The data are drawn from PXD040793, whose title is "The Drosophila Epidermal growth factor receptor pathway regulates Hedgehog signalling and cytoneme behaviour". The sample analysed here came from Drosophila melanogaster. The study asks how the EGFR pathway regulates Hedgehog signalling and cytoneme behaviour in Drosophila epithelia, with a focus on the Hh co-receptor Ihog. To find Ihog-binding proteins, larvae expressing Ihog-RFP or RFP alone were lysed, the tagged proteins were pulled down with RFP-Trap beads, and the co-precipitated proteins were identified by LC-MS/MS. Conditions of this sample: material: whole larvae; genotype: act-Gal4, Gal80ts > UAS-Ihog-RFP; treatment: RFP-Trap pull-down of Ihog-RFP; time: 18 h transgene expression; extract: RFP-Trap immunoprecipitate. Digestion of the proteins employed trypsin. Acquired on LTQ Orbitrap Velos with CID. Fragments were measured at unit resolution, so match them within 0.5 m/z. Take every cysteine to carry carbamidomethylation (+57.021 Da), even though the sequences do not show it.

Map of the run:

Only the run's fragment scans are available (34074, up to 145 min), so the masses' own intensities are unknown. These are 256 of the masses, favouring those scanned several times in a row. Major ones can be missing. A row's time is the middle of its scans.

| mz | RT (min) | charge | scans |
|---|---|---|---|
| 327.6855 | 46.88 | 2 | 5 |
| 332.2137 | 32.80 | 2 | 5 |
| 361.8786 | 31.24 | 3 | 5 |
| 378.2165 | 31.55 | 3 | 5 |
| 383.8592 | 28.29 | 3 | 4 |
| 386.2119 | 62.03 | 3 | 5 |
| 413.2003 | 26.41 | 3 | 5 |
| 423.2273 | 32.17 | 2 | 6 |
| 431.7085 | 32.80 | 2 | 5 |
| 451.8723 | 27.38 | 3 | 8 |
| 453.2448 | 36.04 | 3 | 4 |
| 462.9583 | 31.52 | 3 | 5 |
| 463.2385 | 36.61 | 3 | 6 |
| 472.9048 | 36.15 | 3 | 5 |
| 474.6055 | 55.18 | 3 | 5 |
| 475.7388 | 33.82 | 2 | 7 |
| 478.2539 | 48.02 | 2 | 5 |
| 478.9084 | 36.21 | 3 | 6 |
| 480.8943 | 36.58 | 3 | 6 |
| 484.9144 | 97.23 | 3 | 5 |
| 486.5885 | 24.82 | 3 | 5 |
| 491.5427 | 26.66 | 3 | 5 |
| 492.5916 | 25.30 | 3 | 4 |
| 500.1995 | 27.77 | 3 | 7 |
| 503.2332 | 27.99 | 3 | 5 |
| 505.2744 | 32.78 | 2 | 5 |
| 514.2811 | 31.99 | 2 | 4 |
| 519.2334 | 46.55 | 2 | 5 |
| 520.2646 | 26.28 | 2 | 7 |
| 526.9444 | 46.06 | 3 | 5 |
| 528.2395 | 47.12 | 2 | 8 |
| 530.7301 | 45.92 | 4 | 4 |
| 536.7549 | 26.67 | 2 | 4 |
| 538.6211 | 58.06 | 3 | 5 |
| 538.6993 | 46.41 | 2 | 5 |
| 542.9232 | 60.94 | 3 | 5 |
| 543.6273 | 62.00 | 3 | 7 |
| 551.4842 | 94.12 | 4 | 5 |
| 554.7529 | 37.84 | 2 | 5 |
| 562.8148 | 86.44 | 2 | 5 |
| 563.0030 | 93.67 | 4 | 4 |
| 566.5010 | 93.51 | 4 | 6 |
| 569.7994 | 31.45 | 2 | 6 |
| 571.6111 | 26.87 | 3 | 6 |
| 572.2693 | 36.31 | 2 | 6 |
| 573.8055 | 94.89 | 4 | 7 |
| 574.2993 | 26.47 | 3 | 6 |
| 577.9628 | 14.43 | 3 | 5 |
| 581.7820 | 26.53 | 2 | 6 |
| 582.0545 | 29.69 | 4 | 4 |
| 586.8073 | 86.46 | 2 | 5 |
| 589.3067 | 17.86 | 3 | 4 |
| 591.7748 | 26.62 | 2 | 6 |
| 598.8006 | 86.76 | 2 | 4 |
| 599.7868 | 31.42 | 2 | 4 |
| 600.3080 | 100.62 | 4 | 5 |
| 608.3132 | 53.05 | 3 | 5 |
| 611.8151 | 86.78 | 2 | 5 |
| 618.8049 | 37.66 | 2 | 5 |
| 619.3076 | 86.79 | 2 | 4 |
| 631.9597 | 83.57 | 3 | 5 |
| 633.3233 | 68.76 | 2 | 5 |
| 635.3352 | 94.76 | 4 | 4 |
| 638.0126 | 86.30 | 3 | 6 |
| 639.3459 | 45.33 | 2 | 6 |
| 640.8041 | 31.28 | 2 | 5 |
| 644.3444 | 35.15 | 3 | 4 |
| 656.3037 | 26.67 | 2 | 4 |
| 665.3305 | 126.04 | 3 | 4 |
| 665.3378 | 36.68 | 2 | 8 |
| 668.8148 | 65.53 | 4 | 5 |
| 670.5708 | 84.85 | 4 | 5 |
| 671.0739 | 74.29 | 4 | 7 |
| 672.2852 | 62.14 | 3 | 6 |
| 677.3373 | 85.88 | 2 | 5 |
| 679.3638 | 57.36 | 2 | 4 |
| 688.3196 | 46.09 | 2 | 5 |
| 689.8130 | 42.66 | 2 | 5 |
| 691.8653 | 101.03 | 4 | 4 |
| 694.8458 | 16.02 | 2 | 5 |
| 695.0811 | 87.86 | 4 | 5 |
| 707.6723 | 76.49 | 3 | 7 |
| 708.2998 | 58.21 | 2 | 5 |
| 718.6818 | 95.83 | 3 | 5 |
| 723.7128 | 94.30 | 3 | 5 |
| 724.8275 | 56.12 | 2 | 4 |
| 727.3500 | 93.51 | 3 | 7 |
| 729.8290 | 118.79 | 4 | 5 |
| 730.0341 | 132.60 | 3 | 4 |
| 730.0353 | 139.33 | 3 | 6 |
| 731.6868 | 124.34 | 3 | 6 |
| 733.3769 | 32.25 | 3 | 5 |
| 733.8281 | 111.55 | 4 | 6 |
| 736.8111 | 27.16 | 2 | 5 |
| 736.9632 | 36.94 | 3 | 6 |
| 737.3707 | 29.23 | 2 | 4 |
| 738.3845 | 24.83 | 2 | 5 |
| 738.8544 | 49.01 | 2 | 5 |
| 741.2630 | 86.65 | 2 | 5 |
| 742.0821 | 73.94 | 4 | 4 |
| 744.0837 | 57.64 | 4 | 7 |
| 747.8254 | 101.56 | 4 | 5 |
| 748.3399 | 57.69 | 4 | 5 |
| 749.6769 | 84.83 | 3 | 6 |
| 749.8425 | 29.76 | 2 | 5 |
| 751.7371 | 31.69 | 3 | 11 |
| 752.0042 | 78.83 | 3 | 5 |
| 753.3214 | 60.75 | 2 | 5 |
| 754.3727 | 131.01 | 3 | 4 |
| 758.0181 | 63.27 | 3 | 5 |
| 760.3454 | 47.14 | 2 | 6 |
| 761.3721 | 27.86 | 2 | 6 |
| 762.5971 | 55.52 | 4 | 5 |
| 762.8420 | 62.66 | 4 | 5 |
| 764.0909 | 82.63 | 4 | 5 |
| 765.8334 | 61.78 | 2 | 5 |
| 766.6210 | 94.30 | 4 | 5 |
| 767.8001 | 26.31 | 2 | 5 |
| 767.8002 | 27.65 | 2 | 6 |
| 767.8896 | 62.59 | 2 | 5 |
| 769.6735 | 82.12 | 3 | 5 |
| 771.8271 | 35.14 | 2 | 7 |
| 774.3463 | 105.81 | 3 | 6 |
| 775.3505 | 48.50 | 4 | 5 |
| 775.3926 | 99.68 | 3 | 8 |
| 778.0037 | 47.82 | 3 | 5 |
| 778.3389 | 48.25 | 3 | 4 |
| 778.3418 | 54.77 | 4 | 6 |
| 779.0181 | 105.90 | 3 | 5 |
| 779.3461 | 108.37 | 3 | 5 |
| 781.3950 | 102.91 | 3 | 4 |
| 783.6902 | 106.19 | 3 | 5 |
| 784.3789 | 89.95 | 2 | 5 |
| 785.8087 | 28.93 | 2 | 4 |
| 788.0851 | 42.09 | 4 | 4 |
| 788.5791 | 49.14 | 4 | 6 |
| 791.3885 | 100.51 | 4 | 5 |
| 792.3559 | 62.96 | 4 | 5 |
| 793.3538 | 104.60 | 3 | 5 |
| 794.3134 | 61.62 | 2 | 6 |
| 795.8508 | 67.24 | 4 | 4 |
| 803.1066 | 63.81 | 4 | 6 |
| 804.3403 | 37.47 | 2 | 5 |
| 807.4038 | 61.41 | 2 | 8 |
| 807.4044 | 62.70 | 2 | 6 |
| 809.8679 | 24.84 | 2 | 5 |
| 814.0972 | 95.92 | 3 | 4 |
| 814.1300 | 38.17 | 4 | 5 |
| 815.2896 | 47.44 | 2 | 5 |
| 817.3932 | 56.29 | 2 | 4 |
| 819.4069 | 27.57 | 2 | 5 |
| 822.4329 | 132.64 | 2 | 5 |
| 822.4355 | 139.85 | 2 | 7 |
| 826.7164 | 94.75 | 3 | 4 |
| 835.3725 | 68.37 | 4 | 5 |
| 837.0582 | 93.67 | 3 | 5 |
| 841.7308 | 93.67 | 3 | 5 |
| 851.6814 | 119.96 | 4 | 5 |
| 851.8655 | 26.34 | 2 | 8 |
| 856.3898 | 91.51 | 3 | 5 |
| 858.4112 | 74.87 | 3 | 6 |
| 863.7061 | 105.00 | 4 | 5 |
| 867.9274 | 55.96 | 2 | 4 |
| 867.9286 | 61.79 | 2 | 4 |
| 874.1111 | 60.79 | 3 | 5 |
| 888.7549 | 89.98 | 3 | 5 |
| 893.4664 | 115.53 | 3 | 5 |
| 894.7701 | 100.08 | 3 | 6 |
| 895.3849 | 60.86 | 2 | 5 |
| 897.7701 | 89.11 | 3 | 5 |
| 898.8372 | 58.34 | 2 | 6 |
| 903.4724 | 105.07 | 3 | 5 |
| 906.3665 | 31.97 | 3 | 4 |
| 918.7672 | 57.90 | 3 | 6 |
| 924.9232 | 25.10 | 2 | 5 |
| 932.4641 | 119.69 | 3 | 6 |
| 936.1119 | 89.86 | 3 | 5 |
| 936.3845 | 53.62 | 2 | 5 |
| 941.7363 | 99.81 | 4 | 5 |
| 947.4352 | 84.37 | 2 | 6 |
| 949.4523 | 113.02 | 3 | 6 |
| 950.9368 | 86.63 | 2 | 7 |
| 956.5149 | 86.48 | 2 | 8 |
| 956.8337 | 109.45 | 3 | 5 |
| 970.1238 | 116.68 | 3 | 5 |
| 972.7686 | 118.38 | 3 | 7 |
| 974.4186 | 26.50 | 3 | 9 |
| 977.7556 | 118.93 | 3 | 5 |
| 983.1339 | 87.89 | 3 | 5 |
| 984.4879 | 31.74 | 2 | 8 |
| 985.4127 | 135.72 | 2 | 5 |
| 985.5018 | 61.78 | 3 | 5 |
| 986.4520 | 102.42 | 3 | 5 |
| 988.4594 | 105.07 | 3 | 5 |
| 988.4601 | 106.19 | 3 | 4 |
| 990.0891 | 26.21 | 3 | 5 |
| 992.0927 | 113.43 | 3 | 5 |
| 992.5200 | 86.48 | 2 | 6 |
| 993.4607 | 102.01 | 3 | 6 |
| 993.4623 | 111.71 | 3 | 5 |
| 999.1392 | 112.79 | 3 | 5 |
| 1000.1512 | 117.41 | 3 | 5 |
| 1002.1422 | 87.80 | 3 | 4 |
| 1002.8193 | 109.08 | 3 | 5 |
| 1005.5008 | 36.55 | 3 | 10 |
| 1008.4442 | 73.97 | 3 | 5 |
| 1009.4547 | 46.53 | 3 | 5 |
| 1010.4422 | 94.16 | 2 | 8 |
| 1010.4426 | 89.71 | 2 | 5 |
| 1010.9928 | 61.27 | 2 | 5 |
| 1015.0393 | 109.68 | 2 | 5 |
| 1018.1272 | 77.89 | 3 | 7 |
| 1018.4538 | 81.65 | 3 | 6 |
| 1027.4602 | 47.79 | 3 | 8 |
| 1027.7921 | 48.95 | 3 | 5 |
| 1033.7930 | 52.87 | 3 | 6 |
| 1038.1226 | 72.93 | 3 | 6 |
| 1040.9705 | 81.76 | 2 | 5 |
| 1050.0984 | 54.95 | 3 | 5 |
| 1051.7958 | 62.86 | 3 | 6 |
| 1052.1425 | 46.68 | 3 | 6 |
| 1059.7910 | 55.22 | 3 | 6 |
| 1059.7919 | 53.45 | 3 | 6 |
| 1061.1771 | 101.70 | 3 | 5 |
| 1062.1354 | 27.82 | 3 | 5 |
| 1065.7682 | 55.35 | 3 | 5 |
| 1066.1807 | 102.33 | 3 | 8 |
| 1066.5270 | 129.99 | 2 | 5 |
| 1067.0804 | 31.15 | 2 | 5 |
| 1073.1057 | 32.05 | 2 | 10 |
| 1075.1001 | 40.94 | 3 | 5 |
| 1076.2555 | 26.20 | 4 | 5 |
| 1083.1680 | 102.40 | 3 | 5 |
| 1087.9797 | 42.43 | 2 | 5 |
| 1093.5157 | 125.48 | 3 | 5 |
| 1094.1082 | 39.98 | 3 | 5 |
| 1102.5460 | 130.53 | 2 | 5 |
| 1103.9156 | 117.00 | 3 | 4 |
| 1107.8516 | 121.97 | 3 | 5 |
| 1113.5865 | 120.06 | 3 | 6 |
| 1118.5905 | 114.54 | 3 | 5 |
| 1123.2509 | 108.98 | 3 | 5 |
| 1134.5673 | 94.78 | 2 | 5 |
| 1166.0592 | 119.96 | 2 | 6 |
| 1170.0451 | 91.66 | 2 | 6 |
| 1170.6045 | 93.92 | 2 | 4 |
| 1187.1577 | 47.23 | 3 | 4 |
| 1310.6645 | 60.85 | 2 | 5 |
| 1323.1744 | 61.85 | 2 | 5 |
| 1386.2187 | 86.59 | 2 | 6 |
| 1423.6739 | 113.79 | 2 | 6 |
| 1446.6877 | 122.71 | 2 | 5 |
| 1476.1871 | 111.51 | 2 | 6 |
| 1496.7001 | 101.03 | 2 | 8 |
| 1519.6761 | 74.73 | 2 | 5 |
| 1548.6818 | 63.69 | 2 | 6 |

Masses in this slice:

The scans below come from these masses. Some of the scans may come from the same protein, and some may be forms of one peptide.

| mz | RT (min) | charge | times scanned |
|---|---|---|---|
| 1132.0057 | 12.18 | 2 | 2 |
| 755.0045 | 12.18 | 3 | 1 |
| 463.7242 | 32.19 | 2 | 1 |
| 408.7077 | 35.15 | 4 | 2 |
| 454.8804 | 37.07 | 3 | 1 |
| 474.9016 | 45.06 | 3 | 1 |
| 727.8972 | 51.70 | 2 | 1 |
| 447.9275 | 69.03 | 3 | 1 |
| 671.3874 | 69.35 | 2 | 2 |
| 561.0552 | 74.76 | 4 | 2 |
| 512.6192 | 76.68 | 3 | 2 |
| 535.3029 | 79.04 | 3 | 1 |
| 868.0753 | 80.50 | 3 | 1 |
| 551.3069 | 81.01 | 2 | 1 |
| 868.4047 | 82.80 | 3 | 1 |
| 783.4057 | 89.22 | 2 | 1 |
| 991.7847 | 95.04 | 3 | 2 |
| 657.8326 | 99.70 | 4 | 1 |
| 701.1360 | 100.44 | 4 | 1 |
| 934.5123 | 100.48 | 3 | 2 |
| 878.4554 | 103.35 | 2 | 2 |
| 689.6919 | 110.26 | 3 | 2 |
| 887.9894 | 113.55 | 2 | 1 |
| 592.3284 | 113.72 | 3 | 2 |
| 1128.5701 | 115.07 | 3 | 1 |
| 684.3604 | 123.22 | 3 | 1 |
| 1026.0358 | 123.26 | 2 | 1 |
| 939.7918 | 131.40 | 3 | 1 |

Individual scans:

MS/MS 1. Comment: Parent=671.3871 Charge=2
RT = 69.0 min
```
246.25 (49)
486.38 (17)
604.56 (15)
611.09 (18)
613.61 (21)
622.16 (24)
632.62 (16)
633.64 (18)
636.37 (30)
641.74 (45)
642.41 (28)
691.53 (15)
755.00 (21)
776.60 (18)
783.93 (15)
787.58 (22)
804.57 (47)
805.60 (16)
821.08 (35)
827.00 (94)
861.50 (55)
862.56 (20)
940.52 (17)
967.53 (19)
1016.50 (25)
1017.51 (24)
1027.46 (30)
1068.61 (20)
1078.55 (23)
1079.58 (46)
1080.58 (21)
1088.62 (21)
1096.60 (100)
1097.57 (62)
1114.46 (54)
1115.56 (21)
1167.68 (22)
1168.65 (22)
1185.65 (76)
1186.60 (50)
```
First choice: RPAGVPLIYEAR
Probability: 99%
Protein: Phosphoenolpyruvate carboxykinase [GTP] (Pepck1, P20007)
Fragment assignments:
1096.60: b10
1185.65: y11
1097.57: b10 M+1
861.50: y7
1186.60: y11 M+1
246.25: y2
804.57: b8
1079.58: b10-NH3
1078.55: b10-H2O
1168.65: y11-NH3
1167.68: b11
787.58: b8-NH3
1080.58: b10-NH3 M+1
1088.62: y10
1068.61: a10
862.56: y7 M+1
967.53: b9
805.60: b8 M+1
691.53: b7

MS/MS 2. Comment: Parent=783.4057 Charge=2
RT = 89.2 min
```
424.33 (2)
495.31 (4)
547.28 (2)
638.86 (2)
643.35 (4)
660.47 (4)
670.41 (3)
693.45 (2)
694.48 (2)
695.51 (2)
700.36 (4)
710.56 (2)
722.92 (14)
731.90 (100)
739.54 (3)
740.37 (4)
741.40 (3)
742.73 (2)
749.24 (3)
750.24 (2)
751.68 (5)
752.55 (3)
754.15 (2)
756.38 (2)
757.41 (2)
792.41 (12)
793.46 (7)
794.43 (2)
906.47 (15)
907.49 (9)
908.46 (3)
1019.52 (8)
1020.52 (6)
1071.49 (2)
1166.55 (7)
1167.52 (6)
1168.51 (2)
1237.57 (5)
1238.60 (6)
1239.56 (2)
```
First choice: TNLAM[Oxidation]LNPSLANYK
Probability: 99%
Protein: Phosphoenolpyruvate carboxykinase [GTP] (Pepck1, P20007)
Fragment assignments:
906.47: y8
792.41: y7
907.49: y8 M+1
1019.52: y9
793.46: y7 M+1
1166.55: y10
1238.60: b12-H2O
1020.52: y9 M+1
1167.52: y10 M+1
1237.57: y11
495.31: y4
643.35: b6-NH3
660.47: b6
756.38: b7-H2O
424.33: y3
547.28: b5
1071.49: b10

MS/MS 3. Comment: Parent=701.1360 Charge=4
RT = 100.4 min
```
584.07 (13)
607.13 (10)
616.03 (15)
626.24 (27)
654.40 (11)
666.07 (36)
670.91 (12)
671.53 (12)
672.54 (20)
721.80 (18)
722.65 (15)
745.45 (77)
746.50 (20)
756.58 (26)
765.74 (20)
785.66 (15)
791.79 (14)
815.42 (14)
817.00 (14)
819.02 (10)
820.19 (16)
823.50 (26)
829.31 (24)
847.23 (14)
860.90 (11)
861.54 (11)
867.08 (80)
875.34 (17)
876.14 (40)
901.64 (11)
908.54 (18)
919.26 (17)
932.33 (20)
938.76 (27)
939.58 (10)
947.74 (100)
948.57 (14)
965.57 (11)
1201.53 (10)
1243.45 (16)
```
First choice: TIILHKPAENLIVSYGSGYGGNSLLGK
Probability: 90%
Protein: Phosphoenolpyruvate carboxykinase [GTP] (Pepck1, P20007)
Fragment assignments:
947.74: b18++
745.45: y8
829.31: b24+++
765.74: b14++
746.50: y8 M+1
672.54: b12++
908.54: y9
919.26: b17++
1243.45: b24++
616.03: b11++
847.23: b15++
965.57: y10

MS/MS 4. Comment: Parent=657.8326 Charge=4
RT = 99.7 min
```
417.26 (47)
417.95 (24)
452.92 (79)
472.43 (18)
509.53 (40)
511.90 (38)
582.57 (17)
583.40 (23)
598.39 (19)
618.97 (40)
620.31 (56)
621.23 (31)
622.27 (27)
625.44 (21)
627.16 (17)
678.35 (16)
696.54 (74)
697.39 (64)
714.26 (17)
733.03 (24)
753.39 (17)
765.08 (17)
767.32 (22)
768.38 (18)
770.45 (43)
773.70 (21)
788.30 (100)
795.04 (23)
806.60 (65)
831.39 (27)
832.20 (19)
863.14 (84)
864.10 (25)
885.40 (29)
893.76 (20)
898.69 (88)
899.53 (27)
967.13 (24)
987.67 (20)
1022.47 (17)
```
First choice: HEATSVAHALFLDLTHDNPSPVEK
Probability: 99%
Protein: Glycogen debranching enzyme (CG9485-RB, C7LAB1)
Fragment assignments:
788.30: y22+++
898.69: y16++
863.14: y15++
452.92: b9++
696.54: b7 or b13++
806.60: y14++
417.26: b8++
770.45: y7
509.53: b10++
618.97: y11++
511.90: y9++
885.40: y8
831.39: y23+++
733.03: y13++
967.13: y17++
795.04: b15-H2O++
625.44: b6
472.43: y4
753.39: b14++ or y7-NH3
1022.47: y9
678.35: b7-H2O

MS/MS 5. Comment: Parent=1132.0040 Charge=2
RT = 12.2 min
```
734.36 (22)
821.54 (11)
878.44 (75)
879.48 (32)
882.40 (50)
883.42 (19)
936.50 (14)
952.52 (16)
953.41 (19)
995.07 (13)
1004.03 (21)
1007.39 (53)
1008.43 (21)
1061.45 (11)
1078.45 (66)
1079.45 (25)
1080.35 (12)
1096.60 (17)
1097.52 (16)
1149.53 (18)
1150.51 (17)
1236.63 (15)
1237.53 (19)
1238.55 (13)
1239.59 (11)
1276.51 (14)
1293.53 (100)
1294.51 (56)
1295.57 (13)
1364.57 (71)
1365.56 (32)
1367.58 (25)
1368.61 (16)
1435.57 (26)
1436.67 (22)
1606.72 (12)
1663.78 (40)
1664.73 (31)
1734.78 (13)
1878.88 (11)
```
First choice: QQQGSAGGNAAGSAAEGSGSGNASNK
Probability: 99%
Protein: Coatomer subunit beta (betaCOP, P45437)
Fragment assignments:
1293.53: y15
878.44: y10
1364.57: y16
1078.45: y12
1294.51: y15 M+1
1007.39: y11
882.40: b10-NH3
1663.78: y20
879.48: y10 M+1
1365.56: y16 M+1
1664.73: y20 M+1
1435.57: y17
1367.58: b16-H2O
1079.45: y12 M+1
1436.67: y17 M+1
734.36: y8
1004.03: y24++
1008.43: y11 M+1
953.41: b11-NH3
883.42: b10-NH3 M+1
1149.53: y13
1368.61: b16-H2O M+1
952.52: b11-H2O
1236.63: y14
1276.51: y15-NH3
995.07: y24-H2O++
1734.78: y21
1606.72: y19
821.54: y9
1061.45: y12-NH3
1878.88: y23

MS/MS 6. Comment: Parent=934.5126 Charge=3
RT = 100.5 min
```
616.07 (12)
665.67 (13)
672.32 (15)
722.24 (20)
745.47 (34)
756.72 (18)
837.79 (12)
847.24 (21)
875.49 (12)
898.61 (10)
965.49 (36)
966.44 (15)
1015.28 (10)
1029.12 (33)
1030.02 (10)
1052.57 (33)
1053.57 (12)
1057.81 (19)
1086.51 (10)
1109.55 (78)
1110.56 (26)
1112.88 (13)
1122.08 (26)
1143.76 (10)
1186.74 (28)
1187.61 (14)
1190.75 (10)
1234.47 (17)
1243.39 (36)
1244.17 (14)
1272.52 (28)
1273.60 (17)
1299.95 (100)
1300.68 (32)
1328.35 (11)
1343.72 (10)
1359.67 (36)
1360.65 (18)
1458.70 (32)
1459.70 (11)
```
The same neutral mass as scan 3, in a different charge state and at about the same time. The peaks in common include scan 3's b11++, b15++, b24++, y8 and y10.
First choice: TIILHKPAENLIVSYGSGYGGNSLLGK
Probability: 99%
Protein: Phosphoenolpyruvate carboxykinase [GTP] (Pepck1, P20007)
Fragment assignments:
1299.95: b25++
1109.55: y12
1243.39: b24++
965.49: y10
1359.67: y14
745.47: y8
1029.12: b19++
1052.57: y11
1458.70: y15
1272.52: y13
1186.74: b23++
1110.56: y12 M+1
847.24: b15++
722.24: b13++
1057.81: b20++
1360.65: y14 M+1
1273.60: y13 M+1
966.44: y10 M+1
1112.88: y22++
875.49: b16++
1053.57: y11 M+1
616.07: b11++
1459.70: y15 M+1
1328.35: b26++
1086.51: b21++
1343.72: b12

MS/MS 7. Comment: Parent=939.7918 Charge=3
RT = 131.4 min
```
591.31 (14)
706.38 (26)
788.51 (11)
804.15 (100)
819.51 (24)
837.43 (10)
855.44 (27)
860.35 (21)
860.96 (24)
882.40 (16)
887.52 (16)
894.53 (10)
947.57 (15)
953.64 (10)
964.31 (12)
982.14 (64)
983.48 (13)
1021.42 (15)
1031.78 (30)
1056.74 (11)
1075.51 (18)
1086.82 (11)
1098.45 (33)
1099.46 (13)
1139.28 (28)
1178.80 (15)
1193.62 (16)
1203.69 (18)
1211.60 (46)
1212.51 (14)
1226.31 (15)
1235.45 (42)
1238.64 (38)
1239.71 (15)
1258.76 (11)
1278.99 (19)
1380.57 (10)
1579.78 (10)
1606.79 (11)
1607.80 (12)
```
First choice: TYFESQVGADLPASIYQQLDELSSR
Probability: 99%
Protein: Phosphoenolpyruvate carboxykinase [GTP] (Pepck1, P20007)
Fragment assignments:
804.15: y14++
982.14: y18++
1211.60: b11
1235.45: b22++
1238.64: y10
1098.45: b10
1031.78: y19++
1139.28: y21++
855.44: b7
706.38: y6
819.51: y7
860.35: y15++
1278.99: b23++
1075.51: y9
1203.69: y22++
1193.62: b11-H2O
947.57: y8
1239.71: y10 M+1
1226.31: b22-H2O++
1178.80: b21++
591.31: y5
1212.51: b11 M+1
1099.46: b10 M+1
983.48: b9
1607.80: y14 M+1
1086.82: y20-H2O++
1056.74: b19++
1606.79: y14
837.43: b7-H2O
953.64: y17++
894.53: b8-H2O
1579.78: b15

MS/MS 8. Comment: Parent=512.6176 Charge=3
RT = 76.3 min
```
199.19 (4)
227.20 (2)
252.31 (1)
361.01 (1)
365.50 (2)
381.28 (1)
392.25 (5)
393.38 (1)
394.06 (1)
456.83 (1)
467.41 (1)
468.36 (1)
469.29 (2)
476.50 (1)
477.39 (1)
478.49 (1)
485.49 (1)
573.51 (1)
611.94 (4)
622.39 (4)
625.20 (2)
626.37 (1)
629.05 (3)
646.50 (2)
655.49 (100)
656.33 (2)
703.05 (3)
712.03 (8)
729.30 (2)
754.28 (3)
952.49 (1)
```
First choice: IISGNVCGLPQLHK
Probability: 99%
Protein: Phosphoenolpyruvate carboxykinase [GTP] (Pepck1, P20007)
Fragment assignments:
655.49: y12++
712.03: y13++
392.25: b8-H2O++
622.39: y5
611.94: y11++
703.05: y13-H2O++
227.20: b2

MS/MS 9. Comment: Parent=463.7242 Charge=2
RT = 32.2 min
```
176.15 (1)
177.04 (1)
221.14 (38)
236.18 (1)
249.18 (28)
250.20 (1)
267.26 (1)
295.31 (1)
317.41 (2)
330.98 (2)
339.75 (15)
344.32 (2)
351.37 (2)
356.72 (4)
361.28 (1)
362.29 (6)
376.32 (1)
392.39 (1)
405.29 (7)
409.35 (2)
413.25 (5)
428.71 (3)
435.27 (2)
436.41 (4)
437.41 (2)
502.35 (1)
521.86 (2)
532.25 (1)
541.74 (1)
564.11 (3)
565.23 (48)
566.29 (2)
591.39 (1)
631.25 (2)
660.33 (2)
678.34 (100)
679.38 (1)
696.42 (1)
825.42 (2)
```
First choice: TFICTER
Probability: 99%
Protein: Phosphoenolpyruvate carboxykinase [GTP] (Pepck1, P20007)
Fragment assignments:
678.34: y5
565.23: y4
221.14: a2
249.18: b2
339.75: y5++
405.29: y3
362.29: b3
413.25: y6++
344.32: b3-H2O
566.29: y4 M+1
660.33: y5-H2O
679.38: y5 M+1

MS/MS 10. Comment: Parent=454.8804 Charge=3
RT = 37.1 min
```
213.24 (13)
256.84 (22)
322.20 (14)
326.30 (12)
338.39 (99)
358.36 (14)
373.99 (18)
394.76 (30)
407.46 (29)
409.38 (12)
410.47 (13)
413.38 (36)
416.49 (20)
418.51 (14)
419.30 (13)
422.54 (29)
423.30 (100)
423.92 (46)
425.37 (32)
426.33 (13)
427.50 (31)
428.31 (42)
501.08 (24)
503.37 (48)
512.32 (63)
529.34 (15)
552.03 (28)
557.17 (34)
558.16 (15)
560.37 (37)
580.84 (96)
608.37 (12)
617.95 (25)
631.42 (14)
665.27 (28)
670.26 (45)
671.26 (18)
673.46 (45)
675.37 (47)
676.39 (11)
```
First choice: QDNCGLYSHIR
Probability: 99%
Protein: Phosphoenolpyruvate carboxykinase [GTP] (Pepck1, P20007)
Fragment assignments:
423.30: y7++
338.39: y5++
512.32: y4
503.37: y8++
675.37: y5
560.37: y9++
425.37: y3
394.76: y6++
617.95: y10++
501.08: b4-NH3
256.84: y4++
529.34: b9-H2O++
213.24: y3++
676.39: y5 M+1

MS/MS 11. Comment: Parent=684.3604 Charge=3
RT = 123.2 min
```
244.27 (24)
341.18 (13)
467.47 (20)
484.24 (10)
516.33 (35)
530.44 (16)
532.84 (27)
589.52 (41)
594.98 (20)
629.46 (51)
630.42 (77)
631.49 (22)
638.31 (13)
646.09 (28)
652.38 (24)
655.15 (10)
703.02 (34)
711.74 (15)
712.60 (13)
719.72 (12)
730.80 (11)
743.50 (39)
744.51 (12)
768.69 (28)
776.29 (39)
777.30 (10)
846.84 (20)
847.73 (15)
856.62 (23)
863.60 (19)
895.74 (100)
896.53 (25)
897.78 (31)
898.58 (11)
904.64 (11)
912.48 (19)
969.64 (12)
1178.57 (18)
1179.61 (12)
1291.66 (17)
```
First choice: QEGWLAEHMLILGITDPK
Probability: 99%
Protein: Phosphoenolpyruvate carboxykinase [GTP] (Pepck1, P20007)
Fragment assignments:
895.74: b16-H2O++
630.42: y6
589.52: b10-H2O++
776.29: y14++
743.50: y7
897.78: y16++
646.09: b11-H2O++
532.84: b9-H2O++
244.27: y2
856.62: y8
631.49: y6 M+1
846.84: b15++
711.74: b12++
341.18: y3-H2O
744.51: y7 M+1
719.72: y13++
969.64: y9
904.64: b16++
655.15: b11++
484.24: b4-NH3

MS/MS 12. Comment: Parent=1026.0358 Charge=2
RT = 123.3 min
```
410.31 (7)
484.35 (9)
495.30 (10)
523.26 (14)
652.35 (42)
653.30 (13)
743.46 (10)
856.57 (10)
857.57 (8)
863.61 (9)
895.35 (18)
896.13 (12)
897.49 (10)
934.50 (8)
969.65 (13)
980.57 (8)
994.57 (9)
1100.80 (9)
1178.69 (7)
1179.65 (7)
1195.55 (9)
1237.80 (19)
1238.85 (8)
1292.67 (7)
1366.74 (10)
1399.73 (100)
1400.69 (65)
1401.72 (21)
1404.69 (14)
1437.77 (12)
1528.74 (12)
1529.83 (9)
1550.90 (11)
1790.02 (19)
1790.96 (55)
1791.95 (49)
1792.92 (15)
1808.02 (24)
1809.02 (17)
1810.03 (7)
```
Same neutral mass as scan 11, at another charge and at about the same time. Shared peaks include scan 11's y7, y8, y9 and y16++.
First choice: QEGWLAEHMLILGITDPK
Probability: 99%
Protein: Phosphoenolpyruvate carboxykinase [GTP] (Pepck1, P20007)
Fragment assignments:
1790.96: b16-NH3
1791.95: b16-NH3 M+1
1808.02: b16
1790.02: b16-H2O
1237.80: y11
1809.02: b16 M+1
1404.69: b12-NH3
969.65: y9
1437.77: y13
1550.90: y14
897.49: y16++
1366.74: y12
856.57: y8
743.46: y7
1195.55: b10
484.35: b4-NH3
1100.80: y10
1238.85: y11 M+1
934.50: b8-NH3
1178.69: b10-NH3

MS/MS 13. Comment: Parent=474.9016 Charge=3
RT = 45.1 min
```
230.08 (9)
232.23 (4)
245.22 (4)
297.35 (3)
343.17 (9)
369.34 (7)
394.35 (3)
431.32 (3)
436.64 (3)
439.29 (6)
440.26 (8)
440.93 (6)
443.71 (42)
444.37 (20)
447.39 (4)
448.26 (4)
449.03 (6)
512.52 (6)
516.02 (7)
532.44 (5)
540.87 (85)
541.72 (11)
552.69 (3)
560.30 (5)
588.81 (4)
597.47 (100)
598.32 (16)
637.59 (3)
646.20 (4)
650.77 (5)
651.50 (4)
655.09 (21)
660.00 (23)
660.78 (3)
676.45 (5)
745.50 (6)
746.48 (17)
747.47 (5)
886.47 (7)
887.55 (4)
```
First choice: NDLGHPLCNNLR
Probability: 99%
Protein: Glycogen debranching enzyme (CG9485-RB, C7LAB1)
Fragment assignments:
597.47: y10++
540.87: y9++
443.71: y7++
655.09: y11++
343.17: b3
230.08: b2
886.47: y7
512.52: y8++
676.45: y5
887.55: y7 M+1

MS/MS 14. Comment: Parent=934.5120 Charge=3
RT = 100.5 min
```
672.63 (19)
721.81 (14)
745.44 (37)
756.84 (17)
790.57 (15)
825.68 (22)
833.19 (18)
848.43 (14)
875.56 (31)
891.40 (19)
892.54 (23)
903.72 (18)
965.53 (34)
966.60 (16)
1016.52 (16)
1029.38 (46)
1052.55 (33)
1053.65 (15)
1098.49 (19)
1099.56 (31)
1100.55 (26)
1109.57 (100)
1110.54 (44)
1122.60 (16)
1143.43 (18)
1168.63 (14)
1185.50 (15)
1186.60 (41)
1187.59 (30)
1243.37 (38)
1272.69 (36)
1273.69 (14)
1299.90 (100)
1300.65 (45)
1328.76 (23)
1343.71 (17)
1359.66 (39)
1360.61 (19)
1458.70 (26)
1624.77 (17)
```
The same neutral mass as scan 3, in a different charge state and at about the same time. The peaks in common include scan 3's b12++, b24++, y8 and y10.
First choice: TIILHKPAENLIVSYGSGYGGNSLLGK
Probability: 90%
Protein: Phosphoenolpyruvate carboxykinase [GTP] (Pepck1, P20007)
Fragment assignments:
1109.57: y12
1299.90: b25++
1029.38: b19++
1110.54: y12 M+1
1186.60: b23++
1359.66: y14
1243.37: b24++
745.44: y8
1272.69: y13
965.53: y10
1052.55: y11
875.56: b16++
1458.70: y15
825.68: y24+++
1360.61: y14 M+1
672.63: b12++
1143.43: b22++
1343.71: b12
966.60: y10 M+1
1053.65: y11 M+1
1273.69: y13 M+1
721.81: b13++

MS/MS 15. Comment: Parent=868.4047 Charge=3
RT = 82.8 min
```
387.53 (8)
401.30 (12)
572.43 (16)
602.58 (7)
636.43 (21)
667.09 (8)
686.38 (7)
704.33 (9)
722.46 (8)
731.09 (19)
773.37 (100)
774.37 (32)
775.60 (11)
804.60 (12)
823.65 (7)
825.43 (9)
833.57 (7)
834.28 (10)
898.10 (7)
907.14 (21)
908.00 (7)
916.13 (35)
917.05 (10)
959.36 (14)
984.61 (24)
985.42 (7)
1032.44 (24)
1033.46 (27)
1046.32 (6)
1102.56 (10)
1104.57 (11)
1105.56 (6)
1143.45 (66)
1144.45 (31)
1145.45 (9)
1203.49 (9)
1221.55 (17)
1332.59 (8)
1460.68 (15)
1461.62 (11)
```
First choice: ALHSVGAPAN[Deamidated]GQVEQPSWPCDPER
Probability: 75%
Competing matches: ALHSVGAPANGQ[Deamidated]VEQPSWPCDPER (confidence 10%)
Same sequence; the site is what is uncertain.
Protein: Phosphoenolpyruvate carboxykinase [GTP] (Pepck1, P20007)
Fragment assignments (top candidate):
773.37: y6
1143.45: y9
916.13: b18++
774.37: y6 M+1
1144.45: y9 M+1
984.61: y17++
636.43: b7
907.14: b18-H2O++
731.09: b15++
572.43: y9++
1460.68: b15
959.36: y7
401.30: y3
804.60: b9
1104.57: b12
1461.62: b15 M+1
1203.49: b13
667.09: b14++
1332.59: b14
387.53: y6++
602.58: b13++
1046.32: y8
1105.56: b12 M+1

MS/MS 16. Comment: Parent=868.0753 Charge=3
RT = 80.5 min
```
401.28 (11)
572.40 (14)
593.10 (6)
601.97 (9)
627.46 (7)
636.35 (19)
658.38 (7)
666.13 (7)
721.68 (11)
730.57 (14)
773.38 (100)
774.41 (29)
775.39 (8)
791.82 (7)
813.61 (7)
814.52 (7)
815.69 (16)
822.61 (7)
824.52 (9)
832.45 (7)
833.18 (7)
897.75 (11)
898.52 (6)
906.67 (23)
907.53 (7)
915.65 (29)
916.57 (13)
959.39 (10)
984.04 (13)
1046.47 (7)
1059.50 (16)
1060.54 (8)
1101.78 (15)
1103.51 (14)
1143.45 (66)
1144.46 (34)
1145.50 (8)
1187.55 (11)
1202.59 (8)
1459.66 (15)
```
First choice: ALHSVGAPANGQVEQPSWPCDPER
Probability: 90%
Protein: Phosphoenolpyruvate carboxykinase [GTP] (Pepck1, P20007)
Fragment assignments:
773.38: y6
1143.45: y9
1144.46: y9 M+1
774.41: y6 M+1
915.65: b18++
906.67: b18-H2O++
636.35: b7
1101.78: b21++
1459.66: b15
730.57: b15++
572.40: y9++
1103.51: b12
984.04: y17++
721.68: b15-H2O++ or b15-NH3++
401.28: y3
959.39: y7
601.97: b13++
1202.59: b13
1046.47: y8
822.61: b17++
814.52: y13++
813.61: b17-H2O++

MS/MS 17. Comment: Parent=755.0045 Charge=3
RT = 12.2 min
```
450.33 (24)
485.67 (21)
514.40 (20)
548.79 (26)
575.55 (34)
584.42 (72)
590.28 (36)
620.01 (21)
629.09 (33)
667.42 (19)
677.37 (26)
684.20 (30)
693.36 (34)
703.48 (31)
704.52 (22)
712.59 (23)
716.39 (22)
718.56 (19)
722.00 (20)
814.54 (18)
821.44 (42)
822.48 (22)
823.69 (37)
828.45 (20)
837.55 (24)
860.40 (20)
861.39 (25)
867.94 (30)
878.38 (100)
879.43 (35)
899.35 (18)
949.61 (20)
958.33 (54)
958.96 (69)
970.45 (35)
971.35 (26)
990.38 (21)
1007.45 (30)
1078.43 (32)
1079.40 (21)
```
The same neutral mass as scan 5, at another charge and at about the same time. Recurring here: that scan's y9, y10, y11 and y12.
First choice: QQQGSAGGNAAGSAAEGSGSGNASNK
Probability: 90%
Protein: Coatomer subunit beta (betaCOP, P45437)
Fragment assignments:
878.38: y10
584.42: b14-H2O++
958.33: b23++
821.44: y9
590.28: y6
879.43: y10 M+1
970.45: b11
693.36: b16++
575.55: y13++
629.09: b15++
1078.43: y12
1007.45: y11
867.94: y21++
677.37: y7
548.79: b13-H2O++
971.35: b11 M+1
861.39: y10-NH3
450.33: b10++
837.55: b20++
822.48: y9 M+1
716.39: y8-H2O
620.01: b15-H2O++
1079.40: y12 M+1
990.38: y11-NH3
828.45: b9 or b20-H2O++
949.61: b23-H2O++
514.40: b12++
722.00: b17++
860.40: y10-H2O
718.56: y17++
899.35: b10

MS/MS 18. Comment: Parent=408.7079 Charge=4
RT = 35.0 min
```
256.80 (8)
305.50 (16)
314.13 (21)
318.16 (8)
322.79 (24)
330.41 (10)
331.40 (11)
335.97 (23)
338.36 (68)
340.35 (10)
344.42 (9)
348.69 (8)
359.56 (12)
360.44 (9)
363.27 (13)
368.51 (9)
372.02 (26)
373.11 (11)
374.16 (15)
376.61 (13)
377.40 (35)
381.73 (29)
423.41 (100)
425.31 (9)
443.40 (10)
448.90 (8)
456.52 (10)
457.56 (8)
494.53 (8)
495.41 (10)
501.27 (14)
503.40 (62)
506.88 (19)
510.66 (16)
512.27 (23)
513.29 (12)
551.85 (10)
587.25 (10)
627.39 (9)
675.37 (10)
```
Relative to scan 10, this peptide measures about 269.18 Da heavier. Shared peaks include scan 10's y3, y4, y4++, y5, y5++, y7++ and y8++.
First choice: LRQDNCGLYSHIR
Probability: 99%
Protein: Phosphoenolpyruvate carboxykinase [GTP] (Pepck1, P20007)
Fragment assignments:
423.41: y7++
338.36: y5++
503.40: y8++
512.27: y4
675.37: y5
627.39: b5
425.31: y3
256.80: y4++

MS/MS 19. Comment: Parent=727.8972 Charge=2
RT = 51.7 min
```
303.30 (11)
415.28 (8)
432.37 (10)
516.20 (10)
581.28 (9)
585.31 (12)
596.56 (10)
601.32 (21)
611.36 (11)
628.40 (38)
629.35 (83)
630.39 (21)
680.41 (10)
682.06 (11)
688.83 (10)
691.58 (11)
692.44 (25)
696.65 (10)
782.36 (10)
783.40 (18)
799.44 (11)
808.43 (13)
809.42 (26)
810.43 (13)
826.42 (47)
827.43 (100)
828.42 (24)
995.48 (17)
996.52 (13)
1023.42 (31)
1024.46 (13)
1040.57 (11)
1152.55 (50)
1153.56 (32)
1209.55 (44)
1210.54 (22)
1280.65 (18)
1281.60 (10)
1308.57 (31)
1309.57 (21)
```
First choice: REETIPTPVEGVK
Probability: 99%
Protein: Phosphoenolpyruvate carboxykinase [GTP] (Pepck1, P20007)
Fragment assignments:
827.43: b7
629.35: b5
1152.55: b10
826.42: y8
1209.55: b11
628.40: y6
1153.56: b10 M+1
1023.42: b9
1308.57: b12
809.42: b7-H2O or y8-NH3
828.42: b7 M+1
1210.54: b11 M+1
1309.57: b12 M+1
630.39: b5 M+1
601.32: a5
1280.65: y12-H2O or a12
995.48: a9
1024.46: b9 M+1
808.43: y8-H2O
585.31: y11++
303.30: y3
799.44: a7
1040.57: y10
611.36: b5-H2O or y6-NH3
516.20: b4
432.37: y4
415.28: b3 or y4-NH3

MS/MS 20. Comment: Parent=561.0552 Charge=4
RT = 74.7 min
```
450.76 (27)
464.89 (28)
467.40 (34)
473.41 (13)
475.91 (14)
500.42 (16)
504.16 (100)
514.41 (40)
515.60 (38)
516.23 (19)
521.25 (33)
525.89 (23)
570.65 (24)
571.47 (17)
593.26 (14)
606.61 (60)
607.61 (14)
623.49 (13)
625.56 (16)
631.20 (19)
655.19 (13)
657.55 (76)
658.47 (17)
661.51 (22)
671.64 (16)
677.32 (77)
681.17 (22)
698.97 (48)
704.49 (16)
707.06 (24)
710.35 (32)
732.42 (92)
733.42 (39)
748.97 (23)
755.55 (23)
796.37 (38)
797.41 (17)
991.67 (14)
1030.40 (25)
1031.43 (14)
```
First choice: LVERPHPVVLAPHDFCNIK
Probability: 99%
Protein: Coatomer subunit beta (betaCOP, P45437)
Fragment assignments:
504.16: y13+++
732.42: b6
677.32: y17+++
657.55: y11++
606.61: b11++
514.41: b9++
733.42: b6 M+1
796.37: y6
467.40: y7++
521.25: b14+++
710.35: y18+++
464.89: b8++
1030.40: y8
707.06: y12++
755.55: y13++
681.17: y5
661.51: b17+++
516.23: y4-H2O or y8++
797.41: y6 M+1
991.67: b17++
1031.43: y8 M+1
623.49: b16+++
655.19: b12++

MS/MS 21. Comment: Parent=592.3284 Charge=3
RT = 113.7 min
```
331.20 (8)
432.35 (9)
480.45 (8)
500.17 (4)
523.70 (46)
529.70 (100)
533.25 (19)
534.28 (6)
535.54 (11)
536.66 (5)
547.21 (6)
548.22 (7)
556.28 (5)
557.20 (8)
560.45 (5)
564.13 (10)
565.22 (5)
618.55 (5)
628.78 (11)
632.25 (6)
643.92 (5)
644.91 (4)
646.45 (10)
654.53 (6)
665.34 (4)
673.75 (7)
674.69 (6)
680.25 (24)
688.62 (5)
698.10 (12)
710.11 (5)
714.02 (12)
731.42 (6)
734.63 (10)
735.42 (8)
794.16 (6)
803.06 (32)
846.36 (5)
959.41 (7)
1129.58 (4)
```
First choice: GIPISYGNVDLLTTGVR
Probability: 99%
Protein: Phosphoenolpyruvate carboxykinase [GTP] (Pepck1, P20007)
Fragment assignments:
803.06: y15++
533.25: y5
714.02: b14-H2O++
698.10: y13++
535.54: y10-H2O++
646.45: y6
564.13: y11-H2O++
432.35: y4
331.20: y3
534.28: y5 M+1
654.53: y12++
556.28: b11-H2O++
1129.58: b11

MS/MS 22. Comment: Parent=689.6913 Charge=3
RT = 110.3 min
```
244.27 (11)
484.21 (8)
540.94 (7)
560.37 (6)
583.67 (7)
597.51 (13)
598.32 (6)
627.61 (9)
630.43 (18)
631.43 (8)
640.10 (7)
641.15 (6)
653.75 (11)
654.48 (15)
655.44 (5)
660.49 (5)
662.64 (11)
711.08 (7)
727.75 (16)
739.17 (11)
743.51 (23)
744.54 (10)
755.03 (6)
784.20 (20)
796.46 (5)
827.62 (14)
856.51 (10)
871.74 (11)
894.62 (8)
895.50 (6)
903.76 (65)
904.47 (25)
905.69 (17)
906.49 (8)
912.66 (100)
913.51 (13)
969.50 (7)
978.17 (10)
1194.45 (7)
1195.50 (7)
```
Relative to scan 11, the neutral mass is about 15.99 Da heavier. The peaks in common include scan 11's y2, y6, y7, y8 and y9. Moved by the same mass, divided by the ion's charge: that scan's b16++ to 912.66, y13++ to 727.75, y14++ to 784.20.
First choice: QEGWLAEHM[Oxidation]LILGITDPK
Probability: 99%
Protein: Phosphoenolpyruvate carboxykinase [GTP] (Pepck1, P20007)
Fragment assignments:
912.66: b16++
903.76: b16-H2O++
743.51: y7
784.20: y14++
630.43: y6
727.75: y13++
597.51: b10-H2O++ or b5-NH3
662.64: b11++
244.27: y2
739.17: b13-H2O++
856.51: y8
744.54: y7 M+1
627.61: y11++
631.43: y6 M+1
484.21: b4-NH3
540.94: b9-H2O++
969.50: y9
796.46: b7-H2O

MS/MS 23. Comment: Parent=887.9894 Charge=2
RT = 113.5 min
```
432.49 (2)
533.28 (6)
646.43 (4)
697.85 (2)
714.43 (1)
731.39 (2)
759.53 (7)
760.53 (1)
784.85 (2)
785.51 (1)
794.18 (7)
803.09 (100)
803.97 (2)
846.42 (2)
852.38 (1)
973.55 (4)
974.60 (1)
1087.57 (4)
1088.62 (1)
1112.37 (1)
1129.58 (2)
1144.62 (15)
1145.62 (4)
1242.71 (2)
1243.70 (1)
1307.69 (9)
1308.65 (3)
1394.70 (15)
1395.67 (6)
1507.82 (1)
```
Same neutral mass as scan 21, at another charge and at about the same time. The peaks in common include scan 21's b11, y5, y6 and y15++.
First choice: GIPISYGNVDLLTTGVR
Probability: 99%
Protein: Phosphoenolpyruvate carboxykinase [GTP] (Pepck1, P20007)
Fragment assignments:
803.09: y15++
1394.70: y13
1144.62: y11
1307.69: y12
759.53: y7
533.28: y5
1395.67: y13 M+1
1145.62: y11 M+1
1087.57: y10
646.43: y6
973.55: y9
1308.65: y12 M+1
1242.71: b12
1129.58: b11
1088.62: y10 M+1
760.53: y7 M+1
1243.70: b12 M+1
974.60: y9 M+1

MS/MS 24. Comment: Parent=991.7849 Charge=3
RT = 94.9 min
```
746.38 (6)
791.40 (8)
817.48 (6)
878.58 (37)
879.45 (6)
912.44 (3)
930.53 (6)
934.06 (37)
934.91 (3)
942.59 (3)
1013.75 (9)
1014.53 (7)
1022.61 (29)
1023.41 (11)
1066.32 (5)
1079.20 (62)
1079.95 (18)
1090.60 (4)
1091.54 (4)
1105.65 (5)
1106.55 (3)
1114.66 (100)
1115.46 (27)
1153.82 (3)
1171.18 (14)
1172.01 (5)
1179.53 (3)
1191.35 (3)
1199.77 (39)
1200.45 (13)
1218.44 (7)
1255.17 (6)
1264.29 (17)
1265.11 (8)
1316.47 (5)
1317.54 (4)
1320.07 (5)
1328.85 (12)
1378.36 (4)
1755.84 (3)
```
First choice: AFVEEGIALCQPDQVHICDGSEQENK
Probability: 99%
Protein: Phosphoenolpyruvate carboxykinase [GTP] (Pepck1, P20007)
Fragment assignments:
1114.66: y19++
1079.20: y18++
1199.77: y21++
878.58: y15++
1022.61: y17++
1264.29: y22++
1171.18: y20++
1200.45: b11-H2O
1328.85: y23++
1013.75: y17-H2O++ or y17-NH3++
791.40: y7
1255.17: y22-H2O++
930.53: b9
817.48: b8
746.38: b7
1316.47: y11
1066.32: y9
1105.65: y19-H2O++
1090.60: b10
1378.36: y24++
1317.54: y11 M+1
1179.53: y10
942.59: y16++
912.44: b9-H2O
1755.84: y15

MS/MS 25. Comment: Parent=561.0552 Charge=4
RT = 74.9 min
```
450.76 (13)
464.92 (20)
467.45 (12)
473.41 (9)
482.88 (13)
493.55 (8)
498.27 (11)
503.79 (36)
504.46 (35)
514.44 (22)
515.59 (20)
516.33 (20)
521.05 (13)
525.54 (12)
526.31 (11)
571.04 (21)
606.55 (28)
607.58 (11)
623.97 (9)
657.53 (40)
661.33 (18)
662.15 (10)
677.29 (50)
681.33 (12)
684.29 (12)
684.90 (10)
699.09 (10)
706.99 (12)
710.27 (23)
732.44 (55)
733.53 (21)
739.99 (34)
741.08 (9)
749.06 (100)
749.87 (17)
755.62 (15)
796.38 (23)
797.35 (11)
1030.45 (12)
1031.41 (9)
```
Same precursor as scan 20 and at about the same time. Shared peaks include that scan's y6, y7++, y8, y11++, y12++, y13++, y17+++ and y18+++.
First choice: LVERPHPVVLAPHDFCNIK
Probability: 99%
Protein: Coatomer subunit beta (betaCOP, P45437)
Fragment assignments:
732.44: b6
677.29: y17+++
657.53: y11++
606.55: b11++
796.38: y6
710.27: y18+++
514.44: b9++
733.53: b6 M+1
571.04: b10++
464.92: b8++
755.62: y13++
482.88: b13+++
706.99: y12++
467.45: y7++
1030.45: y8
681.33: y5
797.35: y6 M+1
498.27: b4
1031.41: y8 M+1

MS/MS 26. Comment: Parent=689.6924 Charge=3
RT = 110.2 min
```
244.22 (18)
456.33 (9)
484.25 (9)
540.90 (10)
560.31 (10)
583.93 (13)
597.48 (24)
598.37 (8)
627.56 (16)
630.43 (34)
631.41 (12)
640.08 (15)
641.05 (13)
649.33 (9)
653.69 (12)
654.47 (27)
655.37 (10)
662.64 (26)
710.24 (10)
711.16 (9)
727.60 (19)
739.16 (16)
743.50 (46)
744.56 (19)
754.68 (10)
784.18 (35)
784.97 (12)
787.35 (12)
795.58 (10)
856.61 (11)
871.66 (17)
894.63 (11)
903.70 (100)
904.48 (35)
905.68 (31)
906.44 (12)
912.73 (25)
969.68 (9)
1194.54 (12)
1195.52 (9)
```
The same precursor as scan 22 and at about the same time. Shared peaks include that scan's y2, y6, y7, y8, y9, y11++, y13++ and y14++.
First choice: QEGWLAEHM[Oxidation]LILGITDPK
Probability: 99%
Protein: Phosphoenolpyruvate carboxykinase [GTP] (Pepck1, P20007)
Fragment assignments:
903.70: b16-H2O++
743.50: y7
784.18: y14++
630.43: y6
912.73: b16++
597.48: b10-H2O++ or b5-NH3
744.56: y7 M+1
727.60: y13++
244.22: y2
739.16: b13-H2O++
627.56: y11++
631.41: y6 M+1
856.61: y8
540.90: b9-H2O++
795.58: b14-H2O++
969.68: y9
484.25: b4-NH3

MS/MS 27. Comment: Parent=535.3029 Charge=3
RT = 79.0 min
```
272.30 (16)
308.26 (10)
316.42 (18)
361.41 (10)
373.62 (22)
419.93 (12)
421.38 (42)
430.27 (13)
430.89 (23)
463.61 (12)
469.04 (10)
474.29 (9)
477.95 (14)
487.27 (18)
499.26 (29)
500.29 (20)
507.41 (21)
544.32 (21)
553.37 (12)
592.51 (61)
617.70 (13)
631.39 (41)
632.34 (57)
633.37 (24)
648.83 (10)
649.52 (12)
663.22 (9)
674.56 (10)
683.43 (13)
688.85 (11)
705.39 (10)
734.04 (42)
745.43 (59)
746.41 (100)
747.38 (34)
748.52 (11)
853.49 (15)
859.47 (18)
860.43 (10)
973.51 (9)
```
First choice: HGLIPNLLDSGSKPR
Probability: 99%
Protein: Glycogen debranching enzyme (CG9485-RB, C7LAB1)
Fragment assignments:
746.41: y7
592.51: y11++
745.43: b7
632.34: b6
734.04: y14++
631.39: y6
747.38: y7 M+1
633.37: b6 M+1
373.62: y7++ or b7++
544.32: y5
859.47: y8
272.30: y2
860.43: y8 M+1
648.83: y12++
705.39: y13++
308.26: b3
973.51: b9

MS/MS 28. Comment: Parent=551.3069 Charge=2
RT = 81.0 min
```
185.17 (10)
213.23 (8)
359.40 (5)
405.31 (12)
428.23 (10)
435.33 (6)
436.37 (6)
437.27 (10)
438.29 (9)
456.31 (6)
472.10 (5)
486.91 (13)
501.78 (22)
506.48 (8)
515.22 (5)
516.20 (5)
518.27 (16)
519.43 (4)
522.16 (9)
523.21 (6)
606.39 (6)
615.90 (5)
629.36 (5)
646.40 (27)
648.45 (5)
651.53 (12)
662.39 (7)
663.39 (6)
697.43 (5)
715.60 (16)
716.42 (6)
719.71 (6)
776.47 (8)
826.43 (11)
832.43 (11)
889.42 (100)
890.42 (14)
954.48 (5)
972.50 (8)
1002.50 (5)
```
First choice: VLGWQLSNGK
Probability: 99%
Protein: Glycogen debranching enzyme (CG9485-RB, C7LAB1)
Fragment assignments:
889.42: y8
646.40: y6
501.78: y9++
518.27: y5
890.42: y8 M+1
405.31: y4
832.43: y7
428.23: a4
185.17: a2
213.23: b2
456.31: b4
697.43: b6
1002.50: y9
629.36: y6-NH3
519.43: y5 M+1

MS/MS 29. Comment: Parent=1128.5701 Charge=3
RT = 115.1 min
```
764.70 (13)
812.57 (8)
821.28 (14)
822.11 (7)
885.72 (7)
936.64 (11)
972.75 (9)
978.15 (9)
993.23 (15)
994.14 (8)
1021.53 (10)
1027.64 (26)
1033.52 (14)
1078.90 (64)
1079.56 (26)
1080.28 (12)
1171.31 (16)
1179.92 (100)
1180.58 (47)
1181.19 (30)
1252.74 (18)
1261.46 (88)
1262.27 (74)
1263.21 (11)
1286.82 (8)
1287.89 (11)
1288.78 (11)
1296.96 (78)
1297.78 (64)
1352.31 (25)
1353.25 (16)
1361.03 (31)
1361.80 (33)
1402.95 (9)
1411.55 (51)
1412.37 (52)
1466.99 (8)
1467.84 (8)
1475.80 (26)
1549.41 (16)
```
First choice: STVFQTQAYSDGNNTELNFANLRPGTVVAIR
Probability: 90%
Protein: Glycogen debranching enzyme (CG9485-RB, C7LAB1)
Fragment assignments:
1179.92: y22++
1261.46: y23++
1296.96: y24++
1078.90: y20++
1411.55: y26++
1361.03: y25++
993.23: y18++
821.28: y15++
764.70: y14++
1287.89: y24-H2O++
812.57: y8
1286.82: b23++
885.72: y16++

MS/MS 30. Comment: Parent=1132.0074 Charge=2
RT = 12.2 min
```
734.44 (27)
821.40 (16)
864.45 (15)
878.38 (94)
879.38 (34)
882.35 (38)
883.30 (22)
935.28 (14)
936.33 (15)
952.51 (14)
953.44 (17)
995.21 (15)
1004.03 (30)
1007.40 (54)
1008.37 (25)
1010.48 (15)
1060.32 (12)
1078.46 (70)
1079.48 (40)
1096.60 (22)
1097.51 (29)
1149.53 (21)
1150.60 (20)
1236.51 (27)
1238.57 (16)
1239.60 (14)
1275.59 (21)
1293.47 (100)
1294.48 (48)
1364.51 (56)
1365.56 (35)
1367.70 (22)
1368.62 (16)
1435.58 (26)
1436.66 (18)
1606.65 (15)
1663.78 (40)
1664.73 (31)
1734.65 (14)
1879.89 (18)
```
Same precursor as scan 5 and at about the same time. The peaks in common include that scan's y14, y15, y16, y17, y19, y20, y21 and y24++.
First choice: QQQGSAGGNAAGSAAEGSGSGNASNK
Probability: 90%
Protein: Coatomer subunit beta (betaCOP, P45437)
Fragment assignments:
1293.47: y15
878.38: y10
1078.46: y12
1364.51: y16
1007.40: y11
1294.48: y15 M+1
1663.78: y20
1079.48: y12 M+1
882.35: b10-NH3
1365.56: y16 M+1
879.38: y10 M+1
1664.73: y20 M+1
1004.03: y24++
1097.51: b13-NH3
734.44: y8
1236.51: y14
1435.58: y17
1008.37: y11 M+1
883.30: b10-NH3 M+1
1275.59: y15-H2O
1149.53: y13
1436.66: y17 M+1
953.44: b11-NH3
1238.57: b15-H2O
821.40: y9
1010.48: b12-NH3
1606.65: y19
1734.65: y21
952.51: b11-H2O
1239.60: b15-H2O M+1

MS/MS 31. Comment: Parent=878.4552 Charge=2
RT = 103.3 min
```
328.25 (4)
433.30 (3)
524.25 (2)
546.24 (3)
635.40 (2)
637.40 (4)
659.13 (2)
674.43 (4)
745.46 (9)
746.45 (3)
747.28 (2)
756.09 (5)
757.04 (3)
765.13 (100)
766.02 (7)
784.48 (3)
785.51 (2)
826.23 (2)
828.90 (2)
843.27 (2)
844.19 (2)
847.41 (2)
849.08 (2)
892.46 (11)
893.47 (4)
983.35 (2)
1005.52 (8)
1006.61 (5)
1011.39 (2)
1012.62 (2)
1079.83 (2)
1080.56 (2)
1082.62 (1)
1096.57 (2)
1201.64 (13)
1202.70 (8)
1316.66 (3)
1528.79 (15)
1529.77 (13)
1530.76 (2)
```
First choice: VQPDDPVLFAQLSNGR
Probability: 99%
Protein: Coatomer subunit beta (betaCOP, P45437)
Fragment assignments:
765.13: y14++
1528.79: y14
1201.64: y11
1529.77: y14 M+1
892.46: y8
745.46: y7
1005.52: y9
1202.70: y11 M+1
756.09: y14-H2O++
1006.61: y9 M+1
328.25: y3-H2O
674.43: y6
893.47: y8 M+1
746.45: y7 M+1
546.24: y5
1316.66: y12
433.30: y4
1011.39: b9
847.41: b8-NH3
1082.62: b10

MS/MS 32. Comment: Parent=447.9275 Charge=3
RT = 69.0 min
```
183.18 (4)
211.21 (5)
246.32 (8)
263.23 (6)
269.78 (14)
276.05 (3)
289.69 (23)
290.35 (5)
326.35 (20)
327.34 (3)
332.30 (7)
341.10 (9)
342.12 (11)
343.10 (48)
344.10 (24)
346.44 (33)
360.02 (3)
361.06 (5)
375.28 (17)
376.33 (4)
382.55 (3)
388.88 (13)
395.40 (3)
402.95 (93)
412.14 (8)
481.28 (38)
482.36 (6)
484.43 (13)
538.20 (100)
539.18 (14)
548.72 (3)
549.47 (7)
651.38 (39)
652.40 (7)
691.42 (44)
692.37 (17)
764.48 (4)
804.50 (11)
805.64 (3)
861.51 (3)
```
The same neutral mass as scan 1, at another charge and at about the same time. The peaks in common include that scan's b7, b8 and y7.
First choice: RPAGVPLIYEAR
Probability: 99%
Protein: Phosphoenolpyruvate carboxykinase [GTP] (Pepck1, P20007)
Fragment assignments:
538.20: y4
402.95: b8++
691.42: b7
651.38: y5
481.28: b5
346.44: b7++
289.69: b6++
326.35: y5++
692.37: b7 M+1
375.28: y3
539.18: y4 M+1
269.78: y4++
484.43: b9++
804.50: b8
652.40: y5 M+1
482.36: b5 M+1
764.48: y6
376.33: y3 M+1
805.64: b8 M+1
861.51: y7
548.72: b10++

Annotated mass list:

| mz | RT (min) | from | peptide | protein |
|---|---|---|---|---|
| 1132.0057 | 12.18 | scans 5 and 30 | QQQGSAGGNAAGSAAEGSGSGNASNK | betaCOP |
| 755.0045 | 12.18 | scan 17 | QQQGSAGGNAAGSAAEGSGSGNASNK | betaCOP |
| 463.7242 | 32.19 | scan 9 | TFICTER | Pepck1 |
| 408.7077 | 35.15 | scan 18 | LRQDNCGLYSHIR | Pepck1 |
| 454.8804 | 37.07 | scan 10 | QDNCGLYSHIR | Pepck1 |
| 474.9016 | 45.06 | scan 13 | NDLGHPLCNNLR | Glycogen debranching enzyme (C7LAB1) |
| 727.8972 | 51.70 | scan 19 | REETIPTPVEGVK | Pepck1 |
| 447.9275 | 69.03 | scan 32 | RPAGVPLIYEAR | Pepck1 |
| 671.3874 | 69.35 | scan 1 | RPAGVPLIYEAR | Pepck1 |
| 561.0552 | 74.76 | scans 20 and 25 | LVERPHPVVLAPHDFCNIK | betaCOP |
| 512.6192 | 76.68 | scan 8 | IISGNVCGLPQLHK | Pepck1 |
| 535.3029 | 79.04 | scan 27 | HGLIPNLLDSGSKPR | Glycogen debranching enzyme (C7LAB1) |
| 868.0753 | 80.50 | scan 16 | ALHSVGAPANGQVEQPSWPCDPER | Pepck1 |
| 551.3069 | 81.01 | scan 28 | VLGWQLSNGK | Glycogen debranching enzyme (C7LAB1) |
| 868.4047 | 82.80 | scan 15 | ALHSVGAPAN[Deamidated]GQVEQPSWPCDPER (site uncertain) | Pepck1 |
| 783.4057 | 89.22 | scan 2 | TNLAM[Oxidation]LNPSLANYK | Pepck1 |
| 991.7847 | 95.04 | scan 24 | AFVEEGIALCQPDQVHICDGSEQENK | Pepck1 |
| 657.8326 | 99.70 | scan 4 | HEATSVAHALFLDLTHDNPSPVEK | Glycogen debranching enzyme (C7LAB1) |
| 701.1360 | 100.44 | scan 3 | TIILHKPAENLIVSYGSGYGGNSLLGK | Pepck1 |
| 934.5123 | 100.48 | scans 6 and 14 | TIILHKPAENLIVSYGSGYGGNSLLGK | Pepck1 |
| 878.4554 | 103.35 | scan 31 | VQPDDPVLFAQLSNGR | betaCOP |
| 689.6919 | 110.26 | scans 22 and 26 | QEGWLAEHM[Oxidation]LILGITDPK | Pepck1 |
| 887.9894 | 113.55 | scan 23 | GIPISYGNVDLLTTGVR | Pepck1 |
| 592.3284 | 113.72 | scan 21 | GIPISYGNVDLLTTGVR | Pepck1 |
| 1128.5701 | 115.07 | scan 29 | STVFQTQAYSDGNNTELNFANLRPGTVVAIR | Glycogen debranching enzyme (C7LAB1) |
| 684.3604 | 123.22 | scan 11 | QEGWLAEHMLILGITDPK | Pepck1 |
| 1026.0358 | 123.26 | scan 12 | QEGWLAEHMLILGITDPK | Pepck1 |
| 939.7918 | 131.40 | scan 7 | TYFESQVGADLPASIYQQLDELSSR | Pepck1 |

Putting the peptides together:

- Scans 1, 2, 3, 6, 7, 8, 9, 10, 11, 12, 14, 15, 16, 18, 19, 21, 22, 23, 24, 26 and 32: 13 peptides of Phosphoenolpyruvate carboxykinase [GTP] (Pepck1, P20007). These scans cover residues 10-79, 117-136, 219-269, 283-300, 317-330, 463-474 and 619-643 of its 647 residues.
- Scans 4, 13, 27, 28 and 29: 5 peptides of Glycogen debranching enzyme (CG9485-RB, C7LAB1). These scans cover residues 165-174, 743-766, 945-975, 1067-1078 and 1240-1254 of its 1640 residues.
- Scans 5, 17, 20, 25, 30 and 31: 3 peptides of Coatomer subunit beta (betaCOP, P45437). These scans cover residues 502-527, 676-691 and 781-799 of its 964 residues.